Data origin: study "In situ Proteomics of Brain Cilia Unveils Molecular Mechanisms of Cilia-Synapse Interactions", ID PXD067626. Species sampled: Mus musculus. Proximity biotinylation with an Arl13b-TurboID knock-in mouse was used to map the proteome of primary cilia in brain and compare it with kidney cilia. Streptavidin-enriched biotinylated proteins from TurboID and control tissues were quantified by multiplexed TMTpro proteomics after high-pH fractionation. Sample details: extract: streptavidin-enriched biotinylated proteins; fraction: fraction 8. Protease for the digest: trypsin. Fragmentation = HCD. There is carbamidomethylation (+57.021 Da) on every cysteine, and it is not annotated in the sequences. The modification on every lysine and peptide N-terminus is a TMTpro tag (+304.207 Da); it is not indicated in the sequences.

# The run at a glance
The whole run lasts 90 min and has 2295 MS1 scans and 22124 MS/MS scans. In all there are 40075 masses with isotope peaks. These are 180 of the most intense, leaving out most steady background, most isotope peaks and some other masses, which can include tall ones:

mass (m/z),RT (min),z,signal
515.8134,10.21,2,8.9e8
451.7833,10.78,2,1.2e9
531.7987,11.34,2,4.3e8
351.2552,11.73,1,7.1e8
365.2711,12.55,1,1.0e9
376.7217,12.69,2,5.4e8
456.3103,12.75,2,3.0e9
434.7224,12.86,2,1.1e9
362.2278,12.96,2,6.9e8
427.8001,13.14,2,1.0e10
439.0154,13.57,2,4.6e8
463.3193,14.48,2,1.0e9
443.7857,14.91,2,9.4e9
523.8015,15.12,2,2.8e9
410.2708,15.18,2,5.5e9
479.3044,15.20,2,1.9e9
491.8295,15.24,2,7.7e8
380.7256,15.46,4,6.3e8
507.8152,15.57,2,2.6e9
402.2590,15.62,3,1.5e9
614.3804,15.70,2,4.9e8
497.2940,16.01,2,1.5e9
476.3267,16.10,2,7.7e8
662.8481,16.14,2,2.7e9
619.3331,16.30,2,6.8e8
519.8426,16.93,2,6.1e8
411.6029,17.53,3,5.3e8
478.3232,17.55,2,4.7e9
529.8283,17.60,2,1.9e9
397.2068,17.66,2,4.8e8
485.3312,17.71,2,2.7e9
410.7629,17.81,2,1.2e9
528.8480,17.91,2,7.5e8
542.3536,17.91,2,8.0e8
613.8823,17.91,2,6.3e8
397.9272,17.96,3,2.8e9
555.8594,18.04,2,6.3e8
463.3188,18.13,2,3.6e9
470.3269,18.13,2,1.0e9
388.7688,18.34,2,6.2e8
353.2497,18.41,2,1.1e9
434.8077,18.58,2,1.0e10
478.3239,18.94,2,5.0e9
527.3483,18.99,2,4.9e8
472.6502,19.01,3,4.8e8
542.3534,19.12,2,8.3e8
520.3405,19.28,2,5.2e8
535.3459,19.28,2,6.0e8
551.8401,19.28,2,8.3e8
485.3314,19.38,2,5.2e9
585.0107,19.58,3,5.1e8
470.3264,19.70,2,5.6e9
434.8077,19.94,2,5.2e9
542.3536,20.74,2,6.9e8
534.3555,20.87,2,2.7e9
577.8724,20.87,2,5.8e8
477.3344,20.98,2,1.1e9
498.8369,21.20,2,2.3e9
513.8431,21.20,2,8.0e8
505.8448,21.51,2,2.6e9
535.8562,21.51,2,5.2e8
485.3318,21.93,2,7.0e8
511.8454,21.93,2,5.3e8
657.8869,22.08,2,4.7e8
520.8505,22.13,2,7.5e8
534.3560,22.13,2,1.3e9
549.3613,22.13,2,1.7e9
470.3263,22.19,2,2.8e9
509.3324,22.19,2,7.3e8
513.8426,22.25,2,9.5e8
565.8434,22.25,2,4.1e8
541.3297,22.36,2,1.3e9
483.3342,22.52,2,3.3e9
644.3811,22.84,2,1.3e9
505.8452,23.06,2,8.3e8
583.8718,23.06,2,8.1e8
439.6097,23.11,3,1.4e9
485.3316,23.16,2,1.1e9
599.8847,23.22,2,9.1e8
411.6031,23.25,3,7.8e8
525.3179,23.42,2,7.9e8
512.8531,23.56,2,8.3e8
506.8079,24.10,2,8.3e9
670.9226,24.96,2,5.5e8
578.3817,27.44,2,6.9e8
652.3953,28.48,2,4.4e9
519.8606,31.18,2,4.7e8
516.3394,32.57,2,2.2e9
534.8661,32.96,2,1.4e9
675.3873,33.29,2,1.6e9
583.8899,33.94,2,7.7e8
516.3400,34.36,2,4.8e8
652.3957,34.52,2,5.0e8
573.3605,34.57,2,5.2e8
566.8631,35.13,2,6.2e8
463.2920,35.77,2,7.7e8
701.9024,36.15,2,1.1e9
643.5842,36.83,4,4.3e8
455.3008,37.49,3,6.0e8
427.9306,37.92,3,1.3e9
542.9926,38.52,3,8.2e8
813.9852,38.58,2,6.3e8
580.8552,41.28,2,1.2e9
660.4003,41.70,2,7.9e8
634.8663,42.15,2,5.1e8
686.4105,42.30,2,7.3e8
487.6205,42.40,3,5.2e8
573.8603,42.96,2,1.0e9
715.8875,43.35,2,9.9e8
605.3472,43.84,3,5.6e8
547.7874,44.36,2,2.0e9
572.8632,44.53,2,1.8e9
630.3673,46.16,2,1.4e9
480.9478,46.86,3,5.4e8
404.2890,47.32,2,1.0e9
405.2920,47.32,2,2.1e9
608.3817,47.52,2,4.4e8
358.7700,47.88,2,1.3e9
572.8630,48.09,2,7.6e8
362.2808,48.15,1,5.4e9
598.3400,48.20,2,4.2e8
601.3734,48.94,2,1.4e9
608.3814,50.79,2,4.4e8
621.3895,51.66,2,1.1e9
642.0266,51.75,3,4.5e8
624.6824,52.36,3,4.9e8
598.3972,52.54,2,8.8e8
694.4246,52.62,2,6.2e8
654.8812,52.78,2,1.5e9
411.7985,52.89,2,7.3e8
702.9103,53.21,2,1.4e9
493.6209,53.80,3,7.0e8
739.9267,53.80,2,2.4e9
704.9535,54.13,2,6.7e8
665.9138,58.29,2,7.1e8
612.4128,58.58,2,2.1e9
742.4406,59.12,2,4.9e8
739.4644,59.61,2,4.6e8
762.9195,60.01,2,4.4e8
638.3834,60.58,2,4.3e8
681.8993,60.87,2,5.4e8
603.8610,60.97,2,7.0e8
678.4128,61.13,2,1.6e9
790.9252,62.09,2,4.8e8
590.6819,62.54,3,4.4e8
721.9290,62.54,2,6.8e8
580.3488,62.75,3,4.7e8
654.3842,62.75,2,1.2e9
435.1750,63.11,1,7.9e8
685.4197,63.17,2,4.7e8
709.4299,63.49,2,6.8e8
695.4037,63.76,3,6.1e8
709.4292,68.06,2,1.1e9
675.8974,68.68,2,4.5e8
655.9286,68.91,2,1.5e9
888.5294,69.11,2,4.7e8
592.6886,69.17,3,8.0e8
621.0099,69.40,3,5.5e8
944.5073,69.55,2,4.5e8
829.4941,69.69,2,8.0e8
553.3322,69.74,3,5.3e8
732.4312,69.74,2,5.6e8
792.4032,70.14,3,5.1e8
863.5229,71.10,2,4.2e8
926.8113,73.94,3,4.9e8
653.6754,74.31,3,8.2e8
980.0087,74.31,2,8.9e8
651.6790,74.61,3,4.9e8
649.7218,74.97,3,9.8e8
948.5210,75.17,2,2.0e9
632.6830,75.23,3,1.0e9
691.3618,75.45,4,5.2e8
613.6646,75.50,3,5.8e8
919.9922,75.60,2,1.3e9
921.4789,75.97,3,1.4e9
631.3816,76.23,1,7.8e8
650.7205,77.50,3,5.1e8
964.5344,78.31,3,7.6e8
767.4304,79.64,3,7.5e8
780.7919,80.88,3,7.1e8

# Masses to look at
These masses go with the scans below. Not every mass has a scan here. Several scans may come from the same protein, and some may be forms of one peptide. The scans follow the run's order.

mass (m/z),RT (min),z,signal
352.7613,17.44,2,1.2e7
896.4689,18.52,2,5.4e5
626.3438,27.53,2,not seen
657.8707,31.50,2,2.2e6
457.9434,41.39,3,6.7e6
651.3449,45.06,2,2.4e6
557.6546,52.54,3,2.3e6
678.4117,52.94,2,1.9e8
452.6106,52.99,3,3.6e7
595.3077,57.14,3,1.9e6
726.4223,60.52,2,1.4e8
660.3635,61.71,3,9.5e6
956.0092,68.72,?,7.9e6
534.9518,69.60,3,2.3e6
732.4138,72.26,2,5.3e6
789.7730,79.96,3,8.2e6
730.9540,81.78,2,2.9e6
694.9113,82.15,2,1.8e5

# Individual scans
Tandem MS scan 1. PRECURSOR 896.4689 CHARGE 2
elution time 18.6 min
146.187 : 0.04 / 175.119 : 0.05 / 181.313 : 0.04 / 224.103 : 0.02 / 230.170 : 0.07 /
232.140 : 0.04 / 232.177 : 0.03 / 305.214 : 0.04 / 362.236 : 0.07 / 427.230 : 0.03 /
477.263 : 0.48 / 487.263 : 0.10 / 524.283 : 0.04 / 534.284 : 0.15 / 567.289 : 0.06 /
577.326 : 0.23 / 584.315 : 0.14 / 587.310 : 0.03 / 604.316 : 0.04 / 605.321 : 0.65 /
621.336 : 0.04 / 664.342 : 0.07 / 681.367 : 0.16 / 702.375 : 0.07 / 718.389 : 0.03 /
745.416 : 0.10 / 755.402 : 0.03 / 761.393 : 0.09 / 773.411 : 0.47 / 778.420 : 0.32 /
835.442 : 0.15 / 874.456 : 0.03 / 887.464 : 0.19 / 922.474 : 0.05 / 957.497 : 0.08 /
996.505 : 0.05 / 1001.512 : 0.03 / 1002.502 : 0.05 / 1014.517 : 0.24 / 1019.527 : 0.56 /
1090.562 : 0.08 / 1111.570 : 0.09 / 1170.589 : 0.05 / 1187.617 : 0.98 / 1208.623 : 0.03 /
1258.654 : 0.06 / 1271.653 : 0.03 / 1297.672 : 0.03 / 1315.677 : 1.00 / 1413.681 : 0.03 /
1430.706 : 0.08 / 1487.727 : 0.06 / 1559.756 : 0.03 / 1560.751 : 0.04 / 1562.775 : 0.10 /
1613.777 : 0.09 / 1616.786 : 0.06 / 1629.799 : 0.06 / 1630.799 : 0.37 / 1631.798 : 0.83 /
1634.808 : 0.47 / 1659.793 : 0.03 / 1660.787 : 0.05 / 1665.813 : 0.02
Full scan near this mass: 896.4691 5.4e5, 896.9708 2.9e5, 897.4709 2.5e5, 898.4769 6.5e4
Peptide: GDGAPAPSGPPPPGTGR 0.99
Source protein: Receptor expression-enhancing protein 1 (Reep1, Q8BGH4)
Annotated peaks:
y1	175.119
y2	232.140
intact tag	305.214
b1	362.236
b2	477.263
y5	487.263
b3	534.284
y6-NH3	567.289
a4	577.326
y6	584.315
b4-H2O	587.310
b4	605.321
y7-NH3	664.342
y7	681.367
b5	702.375
a6	745.416
b6-H2O	755.402
y8-NH3	761.393
b6	773.411
y8	778.420
y9	835.442
precursor-H2O²⁺	887.464
y10	922.474
b8	957.497
b9-H2O	996.505
y11-H2O	1001.512
y11-NH3	1002.502
b9	1014.517
y11	1019.527
y12	1090.562
b10	1111.570
y13-NH3	1170.589
y13	1187.617
b11	1208.623
y14	1258.654
y15-H2O	1297.672
y15	1315.677
y16-NH3	1413.681
y16	1430.706

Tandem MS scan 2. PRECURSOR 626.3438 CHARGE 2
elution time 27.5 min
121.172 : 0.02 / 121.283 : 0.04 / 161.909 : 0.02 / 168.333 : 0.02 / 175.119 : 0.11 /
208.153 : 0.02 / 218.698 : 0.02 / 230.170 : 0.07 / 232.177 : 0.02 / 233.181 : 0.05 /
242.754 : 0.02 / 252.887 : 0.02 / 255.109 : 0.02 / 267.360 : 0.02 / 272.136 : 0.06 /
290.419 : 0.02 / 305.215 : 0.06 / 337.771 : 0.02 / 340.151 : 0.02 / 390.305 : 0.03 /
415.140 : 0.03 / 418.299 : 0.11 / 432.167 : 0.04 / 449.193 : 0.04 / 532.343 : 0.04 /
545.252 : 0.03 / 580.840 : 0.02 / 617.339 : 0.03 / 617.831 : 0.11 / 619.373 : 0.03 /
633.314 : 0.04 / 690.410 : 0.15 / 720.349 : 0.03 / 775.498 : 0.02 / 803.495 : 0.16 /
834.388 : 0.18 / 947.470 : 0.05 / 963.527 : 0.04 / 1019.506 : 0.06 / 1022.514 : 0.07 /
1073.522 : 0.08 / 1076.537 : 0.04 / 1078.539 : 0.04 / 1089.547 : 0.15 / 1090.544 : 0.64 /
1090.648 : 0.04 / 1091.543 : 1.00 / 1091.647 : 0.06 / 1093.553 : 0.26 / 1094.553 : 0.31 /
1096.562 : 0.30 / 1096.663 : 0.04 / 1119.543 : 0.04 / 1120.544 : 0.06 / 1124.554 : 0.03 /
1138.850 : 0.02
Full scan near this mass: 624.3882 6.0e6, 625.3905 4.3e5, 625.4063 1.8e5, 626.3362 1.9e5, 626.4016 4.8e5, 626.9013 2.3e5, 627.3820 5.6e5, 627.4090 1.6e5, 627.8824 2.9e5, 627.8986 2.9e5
Peptide: LNSALCNR 0.99
Source protein: Dual E2 ubiquitin-conjugating enzyme/E3 ubiquitin-protein ligase BIRC6 (Birc6, O88738)
Annotated peaks:
y1	175.119
y2-NH3	272.136
intact tag	305.215
a1	390.305
b1	418.299
y3-NH3	432.167
y3	449.193
b2	532.343
y4-NH3	545.252
precursor-H2O²⁺	617.339
precursor-NH3²⁺	617.831
b3	619.373
y5	633.314
b4	690.410
y6	720.349
a5	775.498
b5	803.495
y7	834.388
b6	963.527

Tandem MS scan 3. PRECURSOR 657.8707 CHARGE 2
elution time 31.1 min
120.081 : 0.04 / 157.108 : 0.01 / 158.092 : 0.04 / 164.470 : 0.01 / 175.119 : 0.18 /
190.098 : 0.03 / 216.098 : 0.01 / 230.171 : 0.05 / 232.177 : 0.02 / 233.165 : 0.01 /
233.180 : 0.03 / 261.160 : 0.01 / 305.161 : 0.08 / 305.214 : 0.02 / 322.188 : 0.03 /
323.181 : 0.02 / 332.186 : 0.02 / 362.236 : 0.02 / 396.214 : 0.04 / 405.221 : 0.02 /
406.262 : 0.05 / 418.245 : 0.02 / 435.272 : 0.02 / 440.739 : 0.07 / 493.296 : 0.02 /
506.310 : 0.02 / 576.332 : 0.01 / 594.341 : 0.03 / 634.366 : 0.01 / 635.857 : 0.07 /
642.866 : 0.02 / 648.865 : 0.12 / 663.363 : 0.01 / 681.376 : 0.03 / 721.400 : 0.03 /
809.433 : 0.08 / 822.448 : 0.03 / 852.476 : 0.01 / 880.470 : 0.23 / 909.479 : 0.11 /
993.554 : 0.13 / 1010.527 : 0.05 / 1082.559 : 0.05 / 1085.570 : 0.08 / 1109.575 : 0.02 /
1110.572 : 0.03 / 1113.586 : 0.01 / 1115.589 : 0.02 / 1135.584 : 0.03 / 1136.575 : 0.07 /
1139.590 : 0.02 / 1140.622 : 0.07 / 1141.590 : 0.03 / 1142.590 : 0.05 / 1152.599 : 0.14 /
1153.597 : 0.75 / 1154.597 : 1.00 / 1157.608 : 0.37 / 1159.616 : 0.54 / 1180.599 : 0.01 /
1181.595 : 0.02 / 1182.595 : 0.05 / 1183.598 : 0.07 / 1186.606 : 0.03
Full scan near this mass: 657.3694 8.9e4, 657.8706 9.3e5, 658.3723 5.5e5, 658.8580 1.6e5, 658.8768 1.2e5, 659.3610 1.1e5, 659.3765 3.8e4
Peptide: TSTSQAIFR 0.99
Source protein: Aspartate--tRNA ligase, cytoplasmic (Dars1, Q922B2)
Annotated peaks:
F immonium	120.081
y1-H2O	157.108
y1-NH3	158.092
y1	175.119
y2-NH3	305.161
intact tag	305.214
y2	322.188
b1	406.262
y3-NH3	418.245
y3	435.272
b2	493.296
y4	506.310
b3-H2O	576.332
b3	594.341
y5	634.366
precursor-H2O²⁺	648.865
b4-H2O	663.363
b4	681.376
y6	721.400
b5	809.433
y7	822.448
a6	852.476
b6	880.470
y8	909.479
b7	993.554
b8	1140.622

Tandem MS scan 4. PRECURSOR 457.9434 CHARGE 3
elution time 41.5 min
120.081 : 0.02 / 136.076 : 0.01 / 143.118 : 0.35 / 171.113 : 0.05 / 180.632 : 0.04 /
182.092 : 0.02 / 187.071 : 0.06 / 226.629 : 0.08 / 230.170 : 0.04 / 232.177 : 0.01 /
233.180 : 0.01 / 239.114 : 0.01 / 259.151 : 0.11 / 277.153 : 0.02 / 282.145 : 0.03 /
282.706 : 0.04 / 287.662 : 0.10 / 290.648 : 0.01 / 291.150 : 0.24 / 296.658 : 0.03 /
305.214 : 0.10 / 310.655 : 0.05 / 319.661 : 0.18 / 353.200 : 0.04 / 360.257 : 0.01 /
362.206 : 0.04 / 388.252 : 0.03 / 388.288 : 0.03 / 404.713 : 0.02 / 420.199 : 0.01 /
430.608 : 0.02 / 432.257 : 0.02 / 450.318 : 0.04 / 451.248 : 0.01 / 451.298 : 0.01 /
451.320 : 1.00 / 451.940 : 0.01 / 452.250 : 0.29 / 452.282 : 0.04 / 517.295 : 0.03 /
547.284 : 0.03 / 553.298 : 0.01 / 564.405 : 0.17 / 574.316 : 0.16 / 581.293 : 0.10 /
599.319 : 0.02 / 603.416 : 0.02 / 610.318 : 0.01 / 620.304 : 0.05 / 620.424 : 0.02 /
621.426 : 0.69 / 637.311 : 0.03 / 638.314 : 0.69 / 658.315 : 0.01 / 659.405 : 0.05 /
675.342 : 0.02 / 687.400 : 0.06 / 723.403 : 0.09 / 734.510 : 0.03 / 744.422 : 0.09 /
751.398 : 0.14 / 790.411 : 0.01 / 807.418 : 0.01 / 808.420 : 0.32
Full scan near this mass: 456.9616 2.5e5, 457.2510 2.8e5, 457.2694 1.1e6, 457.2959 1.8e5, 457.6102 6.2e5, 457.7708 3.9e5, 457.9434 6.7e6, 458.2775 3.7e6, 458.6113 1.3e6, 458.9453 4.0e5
Peptide: M[Oxidation]EGIGLK 0.99
Source protein: PRA1 family protein 3 (Arl6ip5, Q8R5J9)
Annotated peaks:
int. GI-CO	143.118
int. GI	171.113
int. EG	187.071
y2²⁺	282.706
intact tag	305.214
y1	451.320
precursor-H2O³⁺	451.940
b1	452.250
y6-NH3²⁺	452.282
b2-CH4SO	517.295
a2	553.298
y2	564.405
b3-CH4SO	574.316
b2	581.293
y3-H2O	603.416
a3	610.318
b3-H2O	620.304
y3	621.426
b3	638.314
b4-CH4SO	687.400
a4	723.403
y4	734.510
b5-CH4SO	744.422
b4	751.398
b5-H2O	790.411
b5	808.420

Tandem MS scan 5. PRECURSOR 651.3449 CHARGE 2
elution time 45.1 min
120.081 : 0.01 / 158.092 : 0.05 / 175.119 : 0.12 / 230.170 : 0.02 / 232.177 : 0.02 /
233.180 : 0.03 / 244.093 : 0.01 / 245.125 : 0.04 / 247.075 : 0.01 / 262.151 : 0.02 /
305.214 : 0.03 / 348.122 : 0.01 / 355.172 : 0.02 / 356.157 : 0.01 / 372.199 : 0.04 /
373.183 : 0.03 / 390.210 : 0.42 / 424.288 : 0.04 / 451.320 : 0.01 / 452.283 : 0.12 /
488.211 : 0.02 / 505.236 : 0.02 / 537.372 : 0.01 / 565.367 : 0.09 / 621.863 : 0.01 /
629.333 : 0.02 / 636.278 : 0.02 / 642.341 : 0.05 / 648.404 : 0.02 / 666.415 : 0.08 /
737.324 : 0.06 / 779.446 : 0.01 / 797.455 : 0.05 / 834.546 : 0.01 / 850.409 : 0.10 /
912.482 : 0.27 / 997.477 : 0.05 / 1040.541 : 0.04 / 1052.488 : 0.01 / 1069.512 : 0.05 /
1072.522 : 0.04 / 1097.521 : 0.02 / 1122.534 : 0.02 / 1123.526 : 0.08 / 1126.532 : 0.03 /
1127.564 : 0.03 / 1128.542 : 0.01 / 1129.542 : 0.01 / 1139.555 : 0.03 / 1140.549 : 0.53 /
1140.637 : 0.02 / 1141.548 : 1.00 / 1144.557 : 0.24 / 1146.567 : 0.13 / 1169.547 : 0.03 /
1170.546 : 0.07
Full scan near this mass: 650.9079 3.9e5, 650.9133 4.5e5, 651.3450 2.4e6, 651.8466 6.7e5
Peptide: FITMDQSR 0.99
Source protein: Gamma-tubulin complex component 3 (Tubgcp3, P58854)
Annotated peaks:
F immonium	120.081
y1-NH3	158.092
y1	175.119
int. DQ	244.093
y2-NH3	245.125
int. MD	247.075
y2	262.151
intact tag	305.214
int. TMD	348.122
y3-H2O	372.199
y3-NH3	373.183
y3	390.210
a1	424.288
b1	452.283
y4-NH3	488.211
y4	505.236
a2	537.372
b2	565.367
y5	636.278
precursor-H2O²⁺	642.341
b3-H2O	648.404
b3	666.415
y6	737.324
b4-H2O	779.446
b4	797.455
y7	850.409
b5	912.482
b6	1040.541
b7	1127.564

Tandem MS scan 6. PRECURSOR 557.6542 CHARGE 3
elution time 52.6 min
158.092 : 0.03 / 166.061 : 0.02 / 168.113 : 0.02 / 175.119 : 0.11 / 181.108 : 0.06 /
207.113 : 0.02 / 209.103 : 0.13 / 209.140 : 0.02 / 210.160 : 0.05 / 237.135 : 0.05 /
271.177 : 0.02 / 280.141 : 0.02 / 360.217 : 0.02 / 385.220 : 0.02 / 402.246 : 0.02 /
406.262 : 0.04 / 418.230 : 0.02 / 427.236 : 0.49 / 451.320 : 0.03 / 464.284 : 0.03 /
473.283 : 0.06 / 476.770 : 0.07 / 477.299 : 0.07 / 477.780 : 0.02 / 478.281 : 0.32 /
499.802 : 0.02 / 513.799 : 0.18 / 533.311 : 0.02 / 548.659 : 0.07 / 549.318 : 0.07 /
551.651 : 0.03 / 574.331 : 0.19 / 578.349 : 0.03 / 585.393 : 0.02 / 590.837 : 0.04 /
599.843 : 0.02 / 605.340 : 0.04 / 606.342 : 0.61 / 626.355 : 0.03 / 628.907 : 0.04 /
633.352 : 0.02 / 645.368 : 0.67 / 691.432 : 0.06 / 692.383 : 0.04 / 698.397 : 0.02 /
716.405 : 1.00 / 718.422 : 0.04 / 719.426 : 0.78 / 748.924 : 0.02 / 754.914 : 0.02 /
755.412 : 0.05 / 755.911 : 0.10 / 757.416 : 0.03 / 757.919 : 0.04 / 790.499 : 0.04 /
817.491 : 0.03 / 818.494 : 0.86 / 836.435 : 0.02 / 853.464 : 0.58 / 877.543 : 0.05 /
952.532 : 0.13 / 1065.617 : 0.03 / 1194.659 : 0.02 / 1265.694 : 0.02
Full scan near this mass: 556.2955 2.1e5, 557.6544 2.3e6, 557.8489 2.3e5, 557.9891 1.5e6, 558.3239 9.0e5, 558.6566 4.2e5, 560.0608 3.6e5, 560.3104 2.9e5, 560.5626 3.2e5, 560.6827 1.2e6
Peptide: TAEIVHAATANLR 0.99
Source protein: Dual E2 ubiquitin-conjugating enzyme/E3 ubiquitin-protein ligase BIRC6 (Birc6, O88738)
Annotated peaks:
y1-NH3	158.092
y1	175.119
int. HA-CO	181.108
int. HA	209.103
int. VH-CO	209.140
int. VH	237.135
y2-NH3	271.177
int. HAA	280.141
y3-NH3	385.220
y3	402.246
b1	406.262
y8-H2O²⁺	418.230
y8²⁺	427.236
y4	473.283
y9²⁺	476.770
b2	477.299
b6²⁺	478.281
b7²⁺	513.799
y10²⁺	533.311
b8²⁺	549.318
precursor-H2O³⁺	551.651
y5	574.331
a3	578.349
b9-H2O²⁺	590.837
b9²⁺	599.843
b3	606.342
b10-H2O²⁺	626.355
y12²⁺	633.352
y6	645.368
a4	691.432
b11²⁺	692.383
y7-H2O	698.397
y7	716.405
b4	719.426
b12²⁺	748.924
a5	790.499
b5	818.494
y8-NH3	836.435
y8	853.464
y9	952.532
y10	1065.617
y11	1194.659
y12	1265.694

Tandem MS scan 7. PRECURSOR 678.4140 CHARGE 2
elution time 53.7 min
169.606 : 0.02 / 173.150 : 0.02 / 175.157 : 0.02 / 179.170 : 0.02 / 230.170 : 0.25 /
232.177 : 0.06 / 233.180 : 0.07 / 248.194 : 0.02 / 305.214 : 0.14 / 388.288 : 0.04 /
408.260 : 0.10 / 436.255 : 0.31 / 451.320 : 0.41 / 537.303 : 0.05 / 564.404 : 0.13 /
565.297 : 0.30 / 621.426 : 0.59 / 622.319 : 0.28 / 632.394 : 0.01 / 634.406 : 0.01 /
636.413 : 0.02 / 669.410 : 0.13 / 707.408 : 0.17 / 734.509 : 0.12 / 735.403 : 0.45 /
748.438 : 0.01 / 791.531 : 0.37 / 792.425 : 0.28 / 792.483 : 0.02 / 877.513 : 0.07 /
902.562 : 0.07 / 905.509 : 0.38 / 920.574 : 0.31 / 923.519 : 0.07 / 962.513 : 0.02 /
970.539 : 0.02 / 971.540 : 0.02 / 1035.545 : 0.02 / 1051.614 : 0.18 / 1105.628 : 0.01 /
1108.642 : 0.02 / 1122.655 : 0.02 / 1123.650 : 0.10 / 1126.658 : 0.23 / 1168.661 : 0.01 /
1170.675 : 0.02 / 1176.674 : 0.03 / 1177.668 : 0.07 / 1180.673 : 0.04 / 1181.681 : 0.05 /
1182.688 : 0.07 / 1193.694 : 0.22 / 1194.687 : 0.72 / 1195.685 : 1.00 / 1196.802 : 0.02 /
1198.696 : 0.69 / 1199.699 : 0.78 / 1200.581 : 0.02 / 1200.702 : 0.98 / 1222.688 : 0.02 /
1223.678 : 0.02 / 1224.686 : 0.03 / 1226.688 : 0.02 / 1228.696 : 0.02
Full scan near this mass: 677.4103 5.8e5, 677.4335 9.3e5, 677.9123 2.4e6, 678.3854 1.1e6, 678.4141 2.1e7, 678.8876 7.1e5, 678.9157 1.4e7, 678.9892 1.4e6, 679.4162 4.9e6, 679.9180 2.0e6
Against scan 4, this peptide measures about 15.99 Da lighter. The peaks in common include scan 4's y1, y2, y3 and y4. Shifted by that mass: that scan's b1 to 436.255, b2 to 565.297, b3 to 622.319, b4 to 735.403, b5 to 792.425.
Peptide: MEGIGLK 0.99
Source protein: PRA1 family protein 3 (Arl6ip5, Q8R5J9)
Annotated peaks:
intact tag	305.214
a1	408.260
b1	436.255
y1	451.320
a2	537.303
y2	564.404
b2	565.297
y3	621.426
b3	622.319
precursor-H2O²⁺	669.410
a4	707.408
y4	734.509
b4	735.403
y5	791.531
b5	792.425
a6	877.513
y6-H2O	902.562
b6	905.509
y6	920.574

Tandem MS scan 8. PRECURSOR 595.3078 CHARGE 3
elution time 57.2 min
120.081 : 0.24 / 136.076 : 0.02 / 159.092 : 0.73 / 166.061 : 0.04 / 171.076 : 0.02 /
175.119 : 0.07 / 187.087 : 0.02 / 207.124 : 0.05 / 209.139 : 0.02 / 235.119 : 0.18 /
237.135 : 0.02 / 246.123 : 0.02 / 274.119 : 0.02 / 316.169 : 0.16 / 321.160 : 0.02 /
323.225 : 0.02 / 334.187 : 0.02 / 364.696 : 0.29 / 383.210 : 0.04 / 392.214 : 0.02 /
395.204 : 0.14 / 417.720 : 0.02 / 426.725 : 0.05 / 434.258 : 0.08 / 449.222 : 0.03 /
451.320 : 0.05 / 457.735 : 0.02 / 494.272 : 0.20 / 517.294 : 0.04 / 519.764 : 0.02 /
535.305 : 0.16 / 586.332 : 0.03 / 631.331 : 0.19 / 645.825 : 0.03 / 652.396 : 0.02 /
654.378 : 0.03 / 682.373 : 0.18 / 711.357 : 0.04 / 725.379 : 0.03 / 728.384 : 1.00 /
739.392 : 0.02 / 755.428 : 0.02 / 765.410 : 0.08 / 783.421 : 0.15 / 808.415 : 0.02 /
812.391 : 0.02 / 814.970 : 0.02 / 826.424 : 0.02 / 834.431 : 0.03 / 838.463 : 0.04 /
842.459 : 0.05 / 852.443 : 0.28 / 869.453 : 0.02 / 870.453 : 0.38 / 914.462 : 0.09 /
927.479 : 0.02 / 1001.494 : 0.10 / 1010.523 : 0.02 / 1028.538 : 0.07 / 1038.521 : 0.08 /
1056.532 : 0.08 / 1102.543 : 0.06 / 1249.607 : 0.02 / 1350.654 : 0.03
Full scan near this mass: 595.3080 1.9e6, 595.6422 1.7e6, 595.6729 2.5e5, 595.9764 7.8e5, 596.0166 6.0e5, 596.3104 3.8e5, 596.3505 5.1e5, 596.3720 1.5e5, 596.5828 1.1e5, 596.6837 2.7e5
Peptide: ETFTSWPHVGYR 0.99
Source protein: Dual E2 ubiquitin-conjugating enzyme/E3 ubiquitin-protein ligase BIRC6 (Birc6, O88738)
Annotated peaks:
F immonium	120.081
Y immonium	136.076
W immonium	159.092
y1	175.119
int. PH-CO	207.124
int. HV-CO	209.139
int. PH	235.119
int. HV	237.135
int. SW-CO	246.123
int. SW	274.119
y5²⁺	316.169
int. PHV	334.187
y6²⁺	364.696
y3	395.204
b1	434.258
y7-NH3²⁺	449.222
y7²⁺	457.735
y4	494.272
b2-H2O	517.294
b2	535.305
y5	631.331
b8²⁺	645.825
a3	654.378
b3	682.373
y6-NH3	711.357
y6	728.384
a4	755.428
b4-H2O	765.410
b4	783.421
a5	842.459
b5-H2O	852.443
b5	870.453
y7	914.462
y8	1001.494
a6	1028.538
b6-H2O	1038.521
b6	1056.532
y9	1102.543
y10	1249.607
y11	1350.654

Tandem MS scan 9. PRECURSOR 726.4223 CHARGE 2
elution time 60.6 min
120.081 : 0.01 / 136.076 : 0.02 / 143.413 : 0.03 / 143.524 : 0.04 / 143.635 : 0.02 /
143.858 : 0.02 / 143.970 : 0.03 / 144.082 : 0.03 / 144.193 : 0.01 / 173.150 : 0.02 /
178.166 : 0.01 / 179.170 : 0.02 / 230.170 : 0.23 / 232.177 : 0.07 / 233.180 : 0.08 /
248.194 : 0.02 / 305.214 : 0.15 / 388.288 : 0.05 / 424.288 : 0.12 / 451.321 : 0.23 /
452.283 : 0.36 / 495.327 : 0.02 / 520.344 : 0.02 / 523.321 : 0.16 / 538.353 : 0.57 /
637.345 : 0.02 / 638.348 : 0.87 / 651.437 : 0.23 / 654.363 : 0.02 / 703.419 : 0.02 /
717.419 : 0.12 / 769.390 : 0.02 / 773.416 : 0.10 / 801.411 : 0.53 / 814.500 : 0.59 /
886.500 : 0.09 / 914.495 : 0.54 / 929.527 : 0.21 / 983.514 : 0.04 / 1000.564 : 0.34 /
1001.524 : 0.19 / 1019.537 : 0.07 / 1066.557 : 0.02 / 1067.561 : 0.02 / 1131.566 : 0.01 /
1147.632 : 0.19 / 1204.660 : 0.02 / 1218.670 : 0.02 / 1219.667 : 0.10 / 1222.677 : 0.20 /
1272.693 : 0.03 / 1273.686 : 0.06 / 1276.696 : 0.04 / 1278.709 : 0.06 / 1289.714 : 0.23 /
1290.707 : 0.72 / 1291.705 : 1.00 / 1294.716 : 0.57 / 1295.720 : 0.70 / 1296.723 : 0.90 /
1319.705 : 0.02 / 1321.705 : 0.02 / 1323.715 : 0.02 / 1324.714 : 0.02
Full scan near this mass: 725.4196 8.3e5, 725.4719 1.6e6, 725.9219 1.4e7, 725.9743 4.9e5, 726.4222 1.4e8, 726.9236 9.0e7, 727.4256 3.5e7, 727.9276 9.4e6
Peptide: FADYISK 0.99
Source protein: PRA1 family protein 3 (Arl6ip5, Q8R5J9)
Annotated peaks:
F immonium	120.081
Y immonium	136.076
intact tag	305.214
a1	424.288
y1	451.321
b1	452.283
a2	495.327
y2-H2O	520.344
b2	523.321
y2	538.353
b3	638.348
y3	651.437
precursor-H2O²⁺	717.419
a4	773.416
b4	801.411
y4	814.500
a5	886.500
b5	914.495
y5	929.527
b6-H2O	983.514
y6	1000.564
b6	1001.524

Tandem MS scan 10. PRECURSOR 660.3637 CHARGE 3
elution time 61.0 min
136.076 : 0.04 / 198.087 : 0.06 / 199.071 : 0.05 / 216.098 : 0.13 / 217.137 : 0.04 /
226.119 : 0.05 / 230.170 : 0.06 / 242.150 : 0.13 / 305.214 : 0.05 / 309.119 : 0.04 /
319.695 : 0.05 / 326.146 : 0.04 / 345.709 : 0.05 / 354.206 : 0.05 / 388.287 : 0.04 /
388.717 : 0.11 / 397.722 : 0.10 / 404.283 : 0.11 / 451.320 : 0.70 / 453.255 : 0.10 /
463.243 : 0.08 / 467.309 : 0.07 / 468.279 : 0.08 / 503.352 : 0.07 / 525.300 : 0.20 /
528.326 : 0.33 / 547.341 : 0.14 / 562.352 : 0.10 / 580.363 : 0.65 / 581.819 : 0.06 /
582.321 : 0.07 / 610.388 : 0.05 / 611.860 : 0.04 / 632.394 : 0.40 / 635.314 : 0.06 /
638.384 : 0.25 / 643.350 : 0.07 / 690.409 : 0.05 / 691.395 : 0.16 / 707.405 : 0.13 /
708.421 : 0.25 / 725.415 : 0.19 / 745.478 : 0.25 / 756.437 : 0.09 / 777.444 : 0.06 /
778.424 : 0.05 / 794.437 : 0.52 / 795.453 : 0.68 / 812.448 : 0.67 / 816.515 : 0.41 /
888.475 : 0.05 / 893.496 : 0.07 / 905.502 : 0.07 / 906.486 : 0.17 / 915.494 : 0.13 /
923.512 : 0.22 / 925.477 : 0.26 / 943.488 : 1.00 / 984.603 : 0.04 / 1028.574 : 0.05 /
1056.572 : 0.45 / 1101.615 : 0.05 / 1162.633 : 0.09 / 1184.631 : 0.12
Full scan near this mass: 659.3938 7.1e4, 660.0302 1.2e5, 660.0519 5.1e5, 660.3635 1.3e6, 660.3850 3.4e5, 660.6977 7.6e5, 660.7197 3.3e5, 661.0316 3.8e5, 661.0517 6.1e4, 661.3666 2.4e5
Peptide: YGISSMIQSQEK 0.99
Source protein: Aspartate--tRNA ligase, cytoplasmic (Dars1, Q922B2)
Annotated peaks:
Y immonium	136.076
int. QS-H2O	198.087
int. QS	216.098
int. IQ	242.150
intact tag	305.214
y3-H2O²⁺	345.709
y1	451.320
y5-H2O²⁺	453.255
b1	468.279
b2	525.300
y2-H2O	562.352
y2	580.363
a3	610.388
b3	638.384
y3-H2O	690.409
y3-NH3	691.395
b4-H2O	707.405
y3	708.421
b4	725.415
y4-H2O	777.444
y4-NH3	778.424
b5-H2O	794.437
y4	795.453
b5	812.448
y5-H2O	905.502
y5-NH3	906.486
a6	915.494
y5	923.512
b6-H2O	925.477
b6	943.488
a7	1028.574
b7	1056.572
b8	1184.631

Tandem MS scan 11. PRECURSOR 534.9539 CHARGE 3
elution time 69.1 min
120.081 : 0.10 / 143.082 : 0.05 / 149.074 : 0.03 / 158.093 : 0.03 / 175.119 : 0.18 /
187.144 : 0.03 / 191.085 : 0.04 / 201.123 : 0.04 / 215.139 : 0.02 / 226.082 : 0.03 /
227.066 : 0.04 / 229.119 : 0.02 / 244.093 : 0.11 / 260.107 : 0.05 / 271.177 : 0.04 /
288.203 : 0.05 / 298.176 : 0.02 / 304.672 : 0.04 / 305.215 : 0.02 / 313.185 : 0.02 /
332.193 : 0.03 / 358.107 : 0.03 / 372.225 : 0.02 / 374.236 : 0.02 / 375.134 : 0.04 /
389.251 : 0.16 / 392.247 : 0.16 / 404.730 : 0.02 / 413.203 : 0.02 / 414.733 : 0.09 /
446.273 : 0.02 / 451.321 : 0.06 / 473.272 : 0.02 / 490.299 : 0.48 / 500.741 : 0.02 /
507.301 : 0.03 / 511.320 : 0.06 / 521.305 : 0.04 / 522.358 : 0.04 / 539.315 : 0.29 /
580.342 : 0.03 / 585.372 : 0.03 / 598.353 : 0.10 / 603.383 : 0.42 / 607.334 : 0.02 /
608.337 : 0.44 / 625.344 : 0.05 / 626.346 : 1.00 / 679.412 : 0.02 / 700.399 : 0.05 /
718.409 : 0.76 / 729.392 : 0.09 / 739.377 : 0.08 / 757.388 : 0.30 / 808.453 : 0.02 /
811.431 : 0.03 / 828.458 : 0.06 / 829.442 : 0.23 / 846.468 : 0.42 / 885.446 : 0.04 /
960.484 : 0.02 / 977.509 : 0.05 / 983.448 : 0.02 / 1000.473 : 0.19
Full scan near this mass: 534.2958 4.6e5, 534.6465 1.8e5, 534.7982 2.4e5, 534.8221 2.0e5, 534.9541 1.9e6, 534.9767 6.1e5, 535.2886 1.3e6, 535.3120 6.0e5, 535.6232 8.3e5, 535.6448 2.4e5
Peptide: SFSMQDLTTIR 0.99
Source protein: Receptor expression-enhancing protein 1 (Reep1, Q8BGH4)
Annotated peaks:
F immonium	120.081
y1-NH3	158.093
y1	175.119
int. LT-CO	187.144
int. DL-CO	201.123
int. LT	215.139
int. DL	229.119
int. QD	244.093
int. MQ	260.107
y2-NH3	271.177
y2	288.203
intact tag	305.215
y3-NH3	372.225
int. MQD	375.134
y3	389.251
b1	392.247
y7-H2O²⁺	414.733
y4-NH3	473.272
y4	490.299
a2	511.320
b2-H2O	521.305
b2	539.315
y5-H2O	585.372
a3	598.353
y5	603.383
b3-H2O	608.337
b3	626.346
y6-H2O	700.399
y6	718.409
a4	729.392
b4-H2O	739.377
b4	757.388
y7-H2O	828.458
y7-NH3	829.442
y7	846.468
b5	885.446
y8-NH3	960.484
y8	977.509
b6-NH3	983.448
b6	1000.473

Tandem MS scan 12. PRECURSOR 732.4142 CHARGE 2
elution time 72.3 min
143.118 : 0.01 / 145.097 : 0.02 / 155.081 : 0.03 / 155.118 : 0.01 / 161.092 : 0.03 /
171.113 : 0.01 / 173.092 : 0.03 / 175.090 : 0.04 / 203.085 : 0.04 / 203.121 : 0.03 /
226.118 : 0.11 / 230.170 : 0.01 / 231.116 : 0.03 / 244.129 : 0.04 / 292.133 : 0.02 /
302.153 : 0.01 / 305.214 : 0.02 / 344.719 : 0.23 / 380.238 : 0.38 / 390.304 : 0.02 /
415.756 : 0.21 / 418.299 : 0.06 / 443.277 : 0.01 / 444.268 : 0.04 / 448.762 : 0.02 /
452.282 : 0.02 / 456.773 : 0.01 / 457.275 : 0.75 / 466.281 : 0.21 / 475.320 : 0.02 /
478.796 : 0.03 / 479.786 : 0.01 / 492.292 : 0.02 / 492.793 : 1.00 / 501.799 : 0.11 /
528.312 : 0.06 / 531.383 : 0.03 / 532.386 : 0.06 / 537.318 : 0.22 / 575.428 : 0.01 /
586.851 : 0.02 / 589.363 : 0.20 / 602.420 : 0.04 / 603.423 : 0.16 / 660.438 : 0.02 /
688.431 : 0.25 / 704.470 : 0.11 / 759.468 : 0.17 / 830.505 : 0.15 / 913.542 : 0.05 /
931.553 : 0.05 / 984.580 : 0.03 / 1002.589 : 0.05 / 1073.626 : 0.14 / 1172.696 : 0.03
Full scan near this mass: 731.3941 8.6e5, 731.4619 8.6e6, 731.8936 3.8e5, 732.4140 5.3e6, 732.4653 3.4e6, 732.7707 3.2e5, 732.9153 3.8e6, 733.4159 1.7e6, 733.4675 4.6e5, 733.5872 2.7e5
Peptide: GLNVAATAAVMAA 0.98
Source protein: Receptor expression-enhancing protein 1 (Reep1, Q8BGH4)
Annotated peaks:
y2	161.092
int. AAT-H2O	226.118
int. AAT	244.129
y3	292.133
int. AVM	302.153
intact tag	305.214
b2	475.320
b3	589.363
a4	660.438
b4	688.431
b5	759.468
b6	830.505
b7-H2O	913.542
b7	931.553
b8-H2O	984.580
b8	1002.589
b9	1073.626
b10	1172.696

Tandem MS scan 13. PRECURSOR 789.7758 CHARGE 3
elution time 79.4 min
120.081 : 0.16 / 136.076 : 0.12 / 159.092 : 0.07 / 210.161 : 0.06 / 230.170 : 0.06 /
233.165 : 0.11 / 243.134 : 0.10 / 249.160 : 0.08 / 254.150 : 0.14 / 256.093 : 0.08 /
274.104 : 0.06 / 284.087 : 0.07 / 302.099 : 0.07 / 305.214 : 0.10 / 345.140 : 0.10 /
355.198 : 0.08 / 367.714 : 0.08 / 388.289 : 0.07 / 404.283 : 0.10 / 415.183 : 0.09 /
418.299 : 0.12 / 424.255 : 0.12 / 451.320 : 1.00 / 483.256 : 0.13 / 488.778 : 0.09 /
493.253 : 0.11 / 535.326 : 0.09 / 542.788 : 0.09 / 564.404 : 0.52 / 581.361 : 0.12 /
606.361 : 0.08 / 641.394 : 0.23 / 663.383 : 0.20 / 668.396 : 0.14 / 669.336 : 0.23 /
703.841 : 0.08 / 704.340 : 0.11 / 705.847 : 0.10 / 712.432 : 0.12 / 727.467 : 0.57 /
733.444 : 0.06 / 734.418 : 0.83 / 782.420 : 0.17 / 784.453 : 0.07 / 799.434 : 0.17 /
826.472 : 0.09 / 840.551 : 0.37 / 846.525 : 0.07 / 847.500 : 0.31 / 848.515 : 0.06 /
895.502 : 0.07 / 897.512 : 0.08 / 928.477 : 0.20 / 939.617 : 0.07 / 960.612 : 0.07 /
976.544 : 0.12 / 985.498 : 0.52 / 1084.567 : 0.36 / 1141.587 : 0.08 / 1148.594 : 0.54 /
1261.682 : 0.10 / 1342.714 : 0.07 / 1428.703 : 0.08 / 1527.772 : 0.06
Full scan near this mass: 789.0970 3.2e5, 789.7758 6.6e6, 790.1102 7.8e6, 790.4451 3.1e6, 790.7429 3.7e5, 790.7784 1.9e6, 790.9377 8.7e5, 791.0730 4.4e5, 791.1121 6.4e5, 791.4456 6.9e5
Peptide: LYSMEGVGTDAVIYLK 0.99
Source protein: [Pyruvate dehydrogenase (acetyl-transferring)] kinase isozyme 3, mitochondrial (Pdk3, Q922H2)
Annotated peaks:
Y immonium	136.076
int. GTD-H2O	256.093
int. GTD	274.104
intact tag	305.214
int. GTDA	345.140
b1	418.299
y1	451.320
y2	564.404
b2	581.361
b3	668.396
y3	727.467
b4	799.434
y4	840.551
b5	928.477
y5	939.617
b6	985.498
b7	1084.567
b8	1141.587
b11	1428.703
b12	1527.772

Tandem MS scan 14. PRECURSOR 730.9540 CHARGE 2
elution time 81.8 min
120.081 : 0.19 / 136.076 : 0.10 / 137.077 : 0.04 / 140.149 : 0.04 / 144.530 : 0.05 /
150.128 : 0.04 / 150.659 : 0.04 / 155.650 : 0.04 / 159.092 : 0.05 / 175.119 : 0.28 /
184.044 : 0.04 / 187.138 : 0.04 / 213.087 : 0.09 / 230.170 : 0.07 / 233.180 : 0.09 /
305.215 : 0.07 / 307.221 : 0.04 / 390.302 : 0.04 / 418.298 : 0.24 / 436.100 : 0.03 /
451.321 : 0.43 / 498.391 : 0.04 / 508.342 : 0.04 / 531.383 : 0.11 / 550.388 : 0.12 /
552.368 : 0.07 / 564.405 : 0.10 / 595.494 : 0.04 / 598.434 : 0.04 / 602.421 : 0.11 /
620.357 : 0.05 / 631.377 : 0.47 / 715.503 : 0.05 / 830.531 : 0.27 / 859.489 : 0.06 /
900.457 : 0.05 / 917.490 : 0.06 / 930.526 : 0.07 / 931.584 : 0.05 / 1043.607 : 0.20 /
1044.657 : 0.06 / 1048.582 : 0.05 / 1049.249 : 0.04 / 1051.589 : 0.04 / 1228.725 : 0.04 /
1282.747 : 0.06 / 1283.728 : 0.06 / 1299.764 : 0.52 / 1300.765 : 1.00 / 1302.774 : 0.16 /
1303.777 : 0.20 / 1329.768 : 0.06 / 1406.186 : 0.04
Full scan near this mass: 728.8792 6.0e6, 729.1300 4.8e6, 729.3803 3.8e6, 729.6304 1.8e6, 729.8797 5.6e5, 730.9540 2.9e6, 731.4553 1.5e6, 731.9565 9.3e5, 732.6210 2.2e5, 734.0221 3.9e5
Peptide: LLALDTLLER 0.99
Source protein: tRNA (32-2'-O)-methyltransferase regulator THADA (Thada, A8C756)
Annotated peaks:
y1	175.119
intact tag	305.215
a1	390.302
b1	418.298
b2	531.383
b3	602.421
y5	631.377
b4	715.503
b5	830.531
y7	859.489
y8	930.526
b6	931.584
y9	1043.607
b7	1044.657

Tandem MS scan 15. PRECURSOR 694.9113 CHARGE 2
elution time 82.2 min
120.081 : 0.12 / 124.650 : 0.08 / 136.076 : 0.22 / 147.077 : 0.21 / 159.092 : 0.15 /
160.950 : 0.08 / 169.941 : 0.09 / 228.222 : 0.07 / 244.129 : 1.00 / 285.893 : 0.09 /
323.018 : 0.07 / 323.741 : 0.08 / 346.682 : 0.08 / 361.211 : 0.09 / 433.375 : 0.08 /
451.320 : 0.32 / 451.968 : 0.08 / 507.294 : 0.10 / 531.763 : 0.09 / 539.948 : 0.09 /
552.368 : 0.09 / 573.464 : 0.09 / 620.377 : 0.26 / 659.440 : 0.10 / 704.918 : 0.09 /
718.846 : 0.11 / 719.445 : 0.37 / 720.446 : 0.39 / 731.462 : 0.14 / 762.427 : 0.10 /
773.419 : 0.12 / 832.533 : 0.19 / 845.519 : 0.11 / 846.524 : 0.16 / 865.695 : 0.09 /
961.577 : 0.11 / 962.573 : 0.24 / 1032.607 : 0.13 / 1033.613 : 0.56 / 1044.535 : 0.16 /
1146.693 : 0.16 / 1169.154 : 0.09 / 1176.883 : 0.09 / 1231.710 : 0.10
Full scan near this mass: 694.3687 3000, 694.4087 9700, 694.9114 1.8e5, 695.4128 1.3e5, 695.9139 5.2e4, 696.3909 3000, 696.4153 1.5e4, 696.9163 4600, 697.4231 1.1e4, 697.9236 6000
Peptide: MALVLEALPQ 0.99
Source protein: Flotillin-2 (Flot2, Q60634)
Annotated peaks:
y1	147.077
y2	244.129
b2	507.294
b3	620.377
b4	719.445
b5	832.533
b6	961.577
b7	1032.607

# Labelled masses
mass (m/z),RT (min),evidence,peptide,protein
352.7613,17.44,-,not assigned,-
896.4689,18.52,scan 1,GDGAPAPSGPPPPGTGR,Reep1
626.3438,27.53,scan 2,LNSALCNR,Birc6
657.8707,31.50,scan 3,TSTSQAIFR,Dars1
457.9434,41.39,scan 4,M[Oxidation]EGIGLK,Arl6ip5
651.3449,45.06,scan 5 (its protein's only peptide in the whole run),FITMDQSR,Tubgcp3 (rests on one peptide)
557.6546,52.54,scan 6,TAEIVHAATANLR,Birc6
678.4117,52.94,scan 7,MEGIGLK,Arl6ip5
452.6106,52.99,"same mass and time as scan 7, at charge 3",MEGIGLK,Arl6ip5
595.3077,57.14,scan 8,ETFTSWPHVGYR,Birc6
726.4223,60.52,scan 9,FADYISK,Arl6ip5
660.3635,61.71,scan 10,YGISSMIQSQEK,Dars1
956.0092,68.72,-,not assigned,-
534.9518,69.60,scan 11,SFSMQDLTTIR,Reep1
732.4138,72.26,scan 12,GLNVAATAAVMAA,Reep1
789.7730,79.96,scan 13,LYSMEGVGTDAVIYLK,Pdk3
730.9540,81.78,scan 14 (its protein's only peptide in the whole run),LLALDTLLER,Thada (rests on one peptide)
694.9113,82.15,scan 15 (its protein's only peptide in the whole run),MALVLEALPQ,Flot2 (rests on one peptide)

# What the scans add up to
- Scans 1, 11 and 12: 3 peptides of Receptor expression-enhancing protein 1 (Reep1, Q8BGH4). These scans cover residues 125-137 and 150-177 of its 201 residues.
- Scans 2, 6 and 8: 3 peptides of Dual E2 ubiquitin-conjugating enzyme/E3 ubiquitin-protein ligase BIRC6 (Birc6, O88738). These scans cover residues 294-305, 775-782 and 4509-4521 of its 4882 residues.
- Scans 3 and 10: 2 peptides of Aspartate--tRNA ligase, cytoplasmic (Dars1, Q922B2). These scans cover residues 29-40 and 189-197 of its 501 residues.
- Scans 4, 7 and 9: 2 peptides of PRA1 family protein 3 (Arl6ip5, Q8R5J9). These scans cover residues 152-158 and 179-185 of its 188 residues.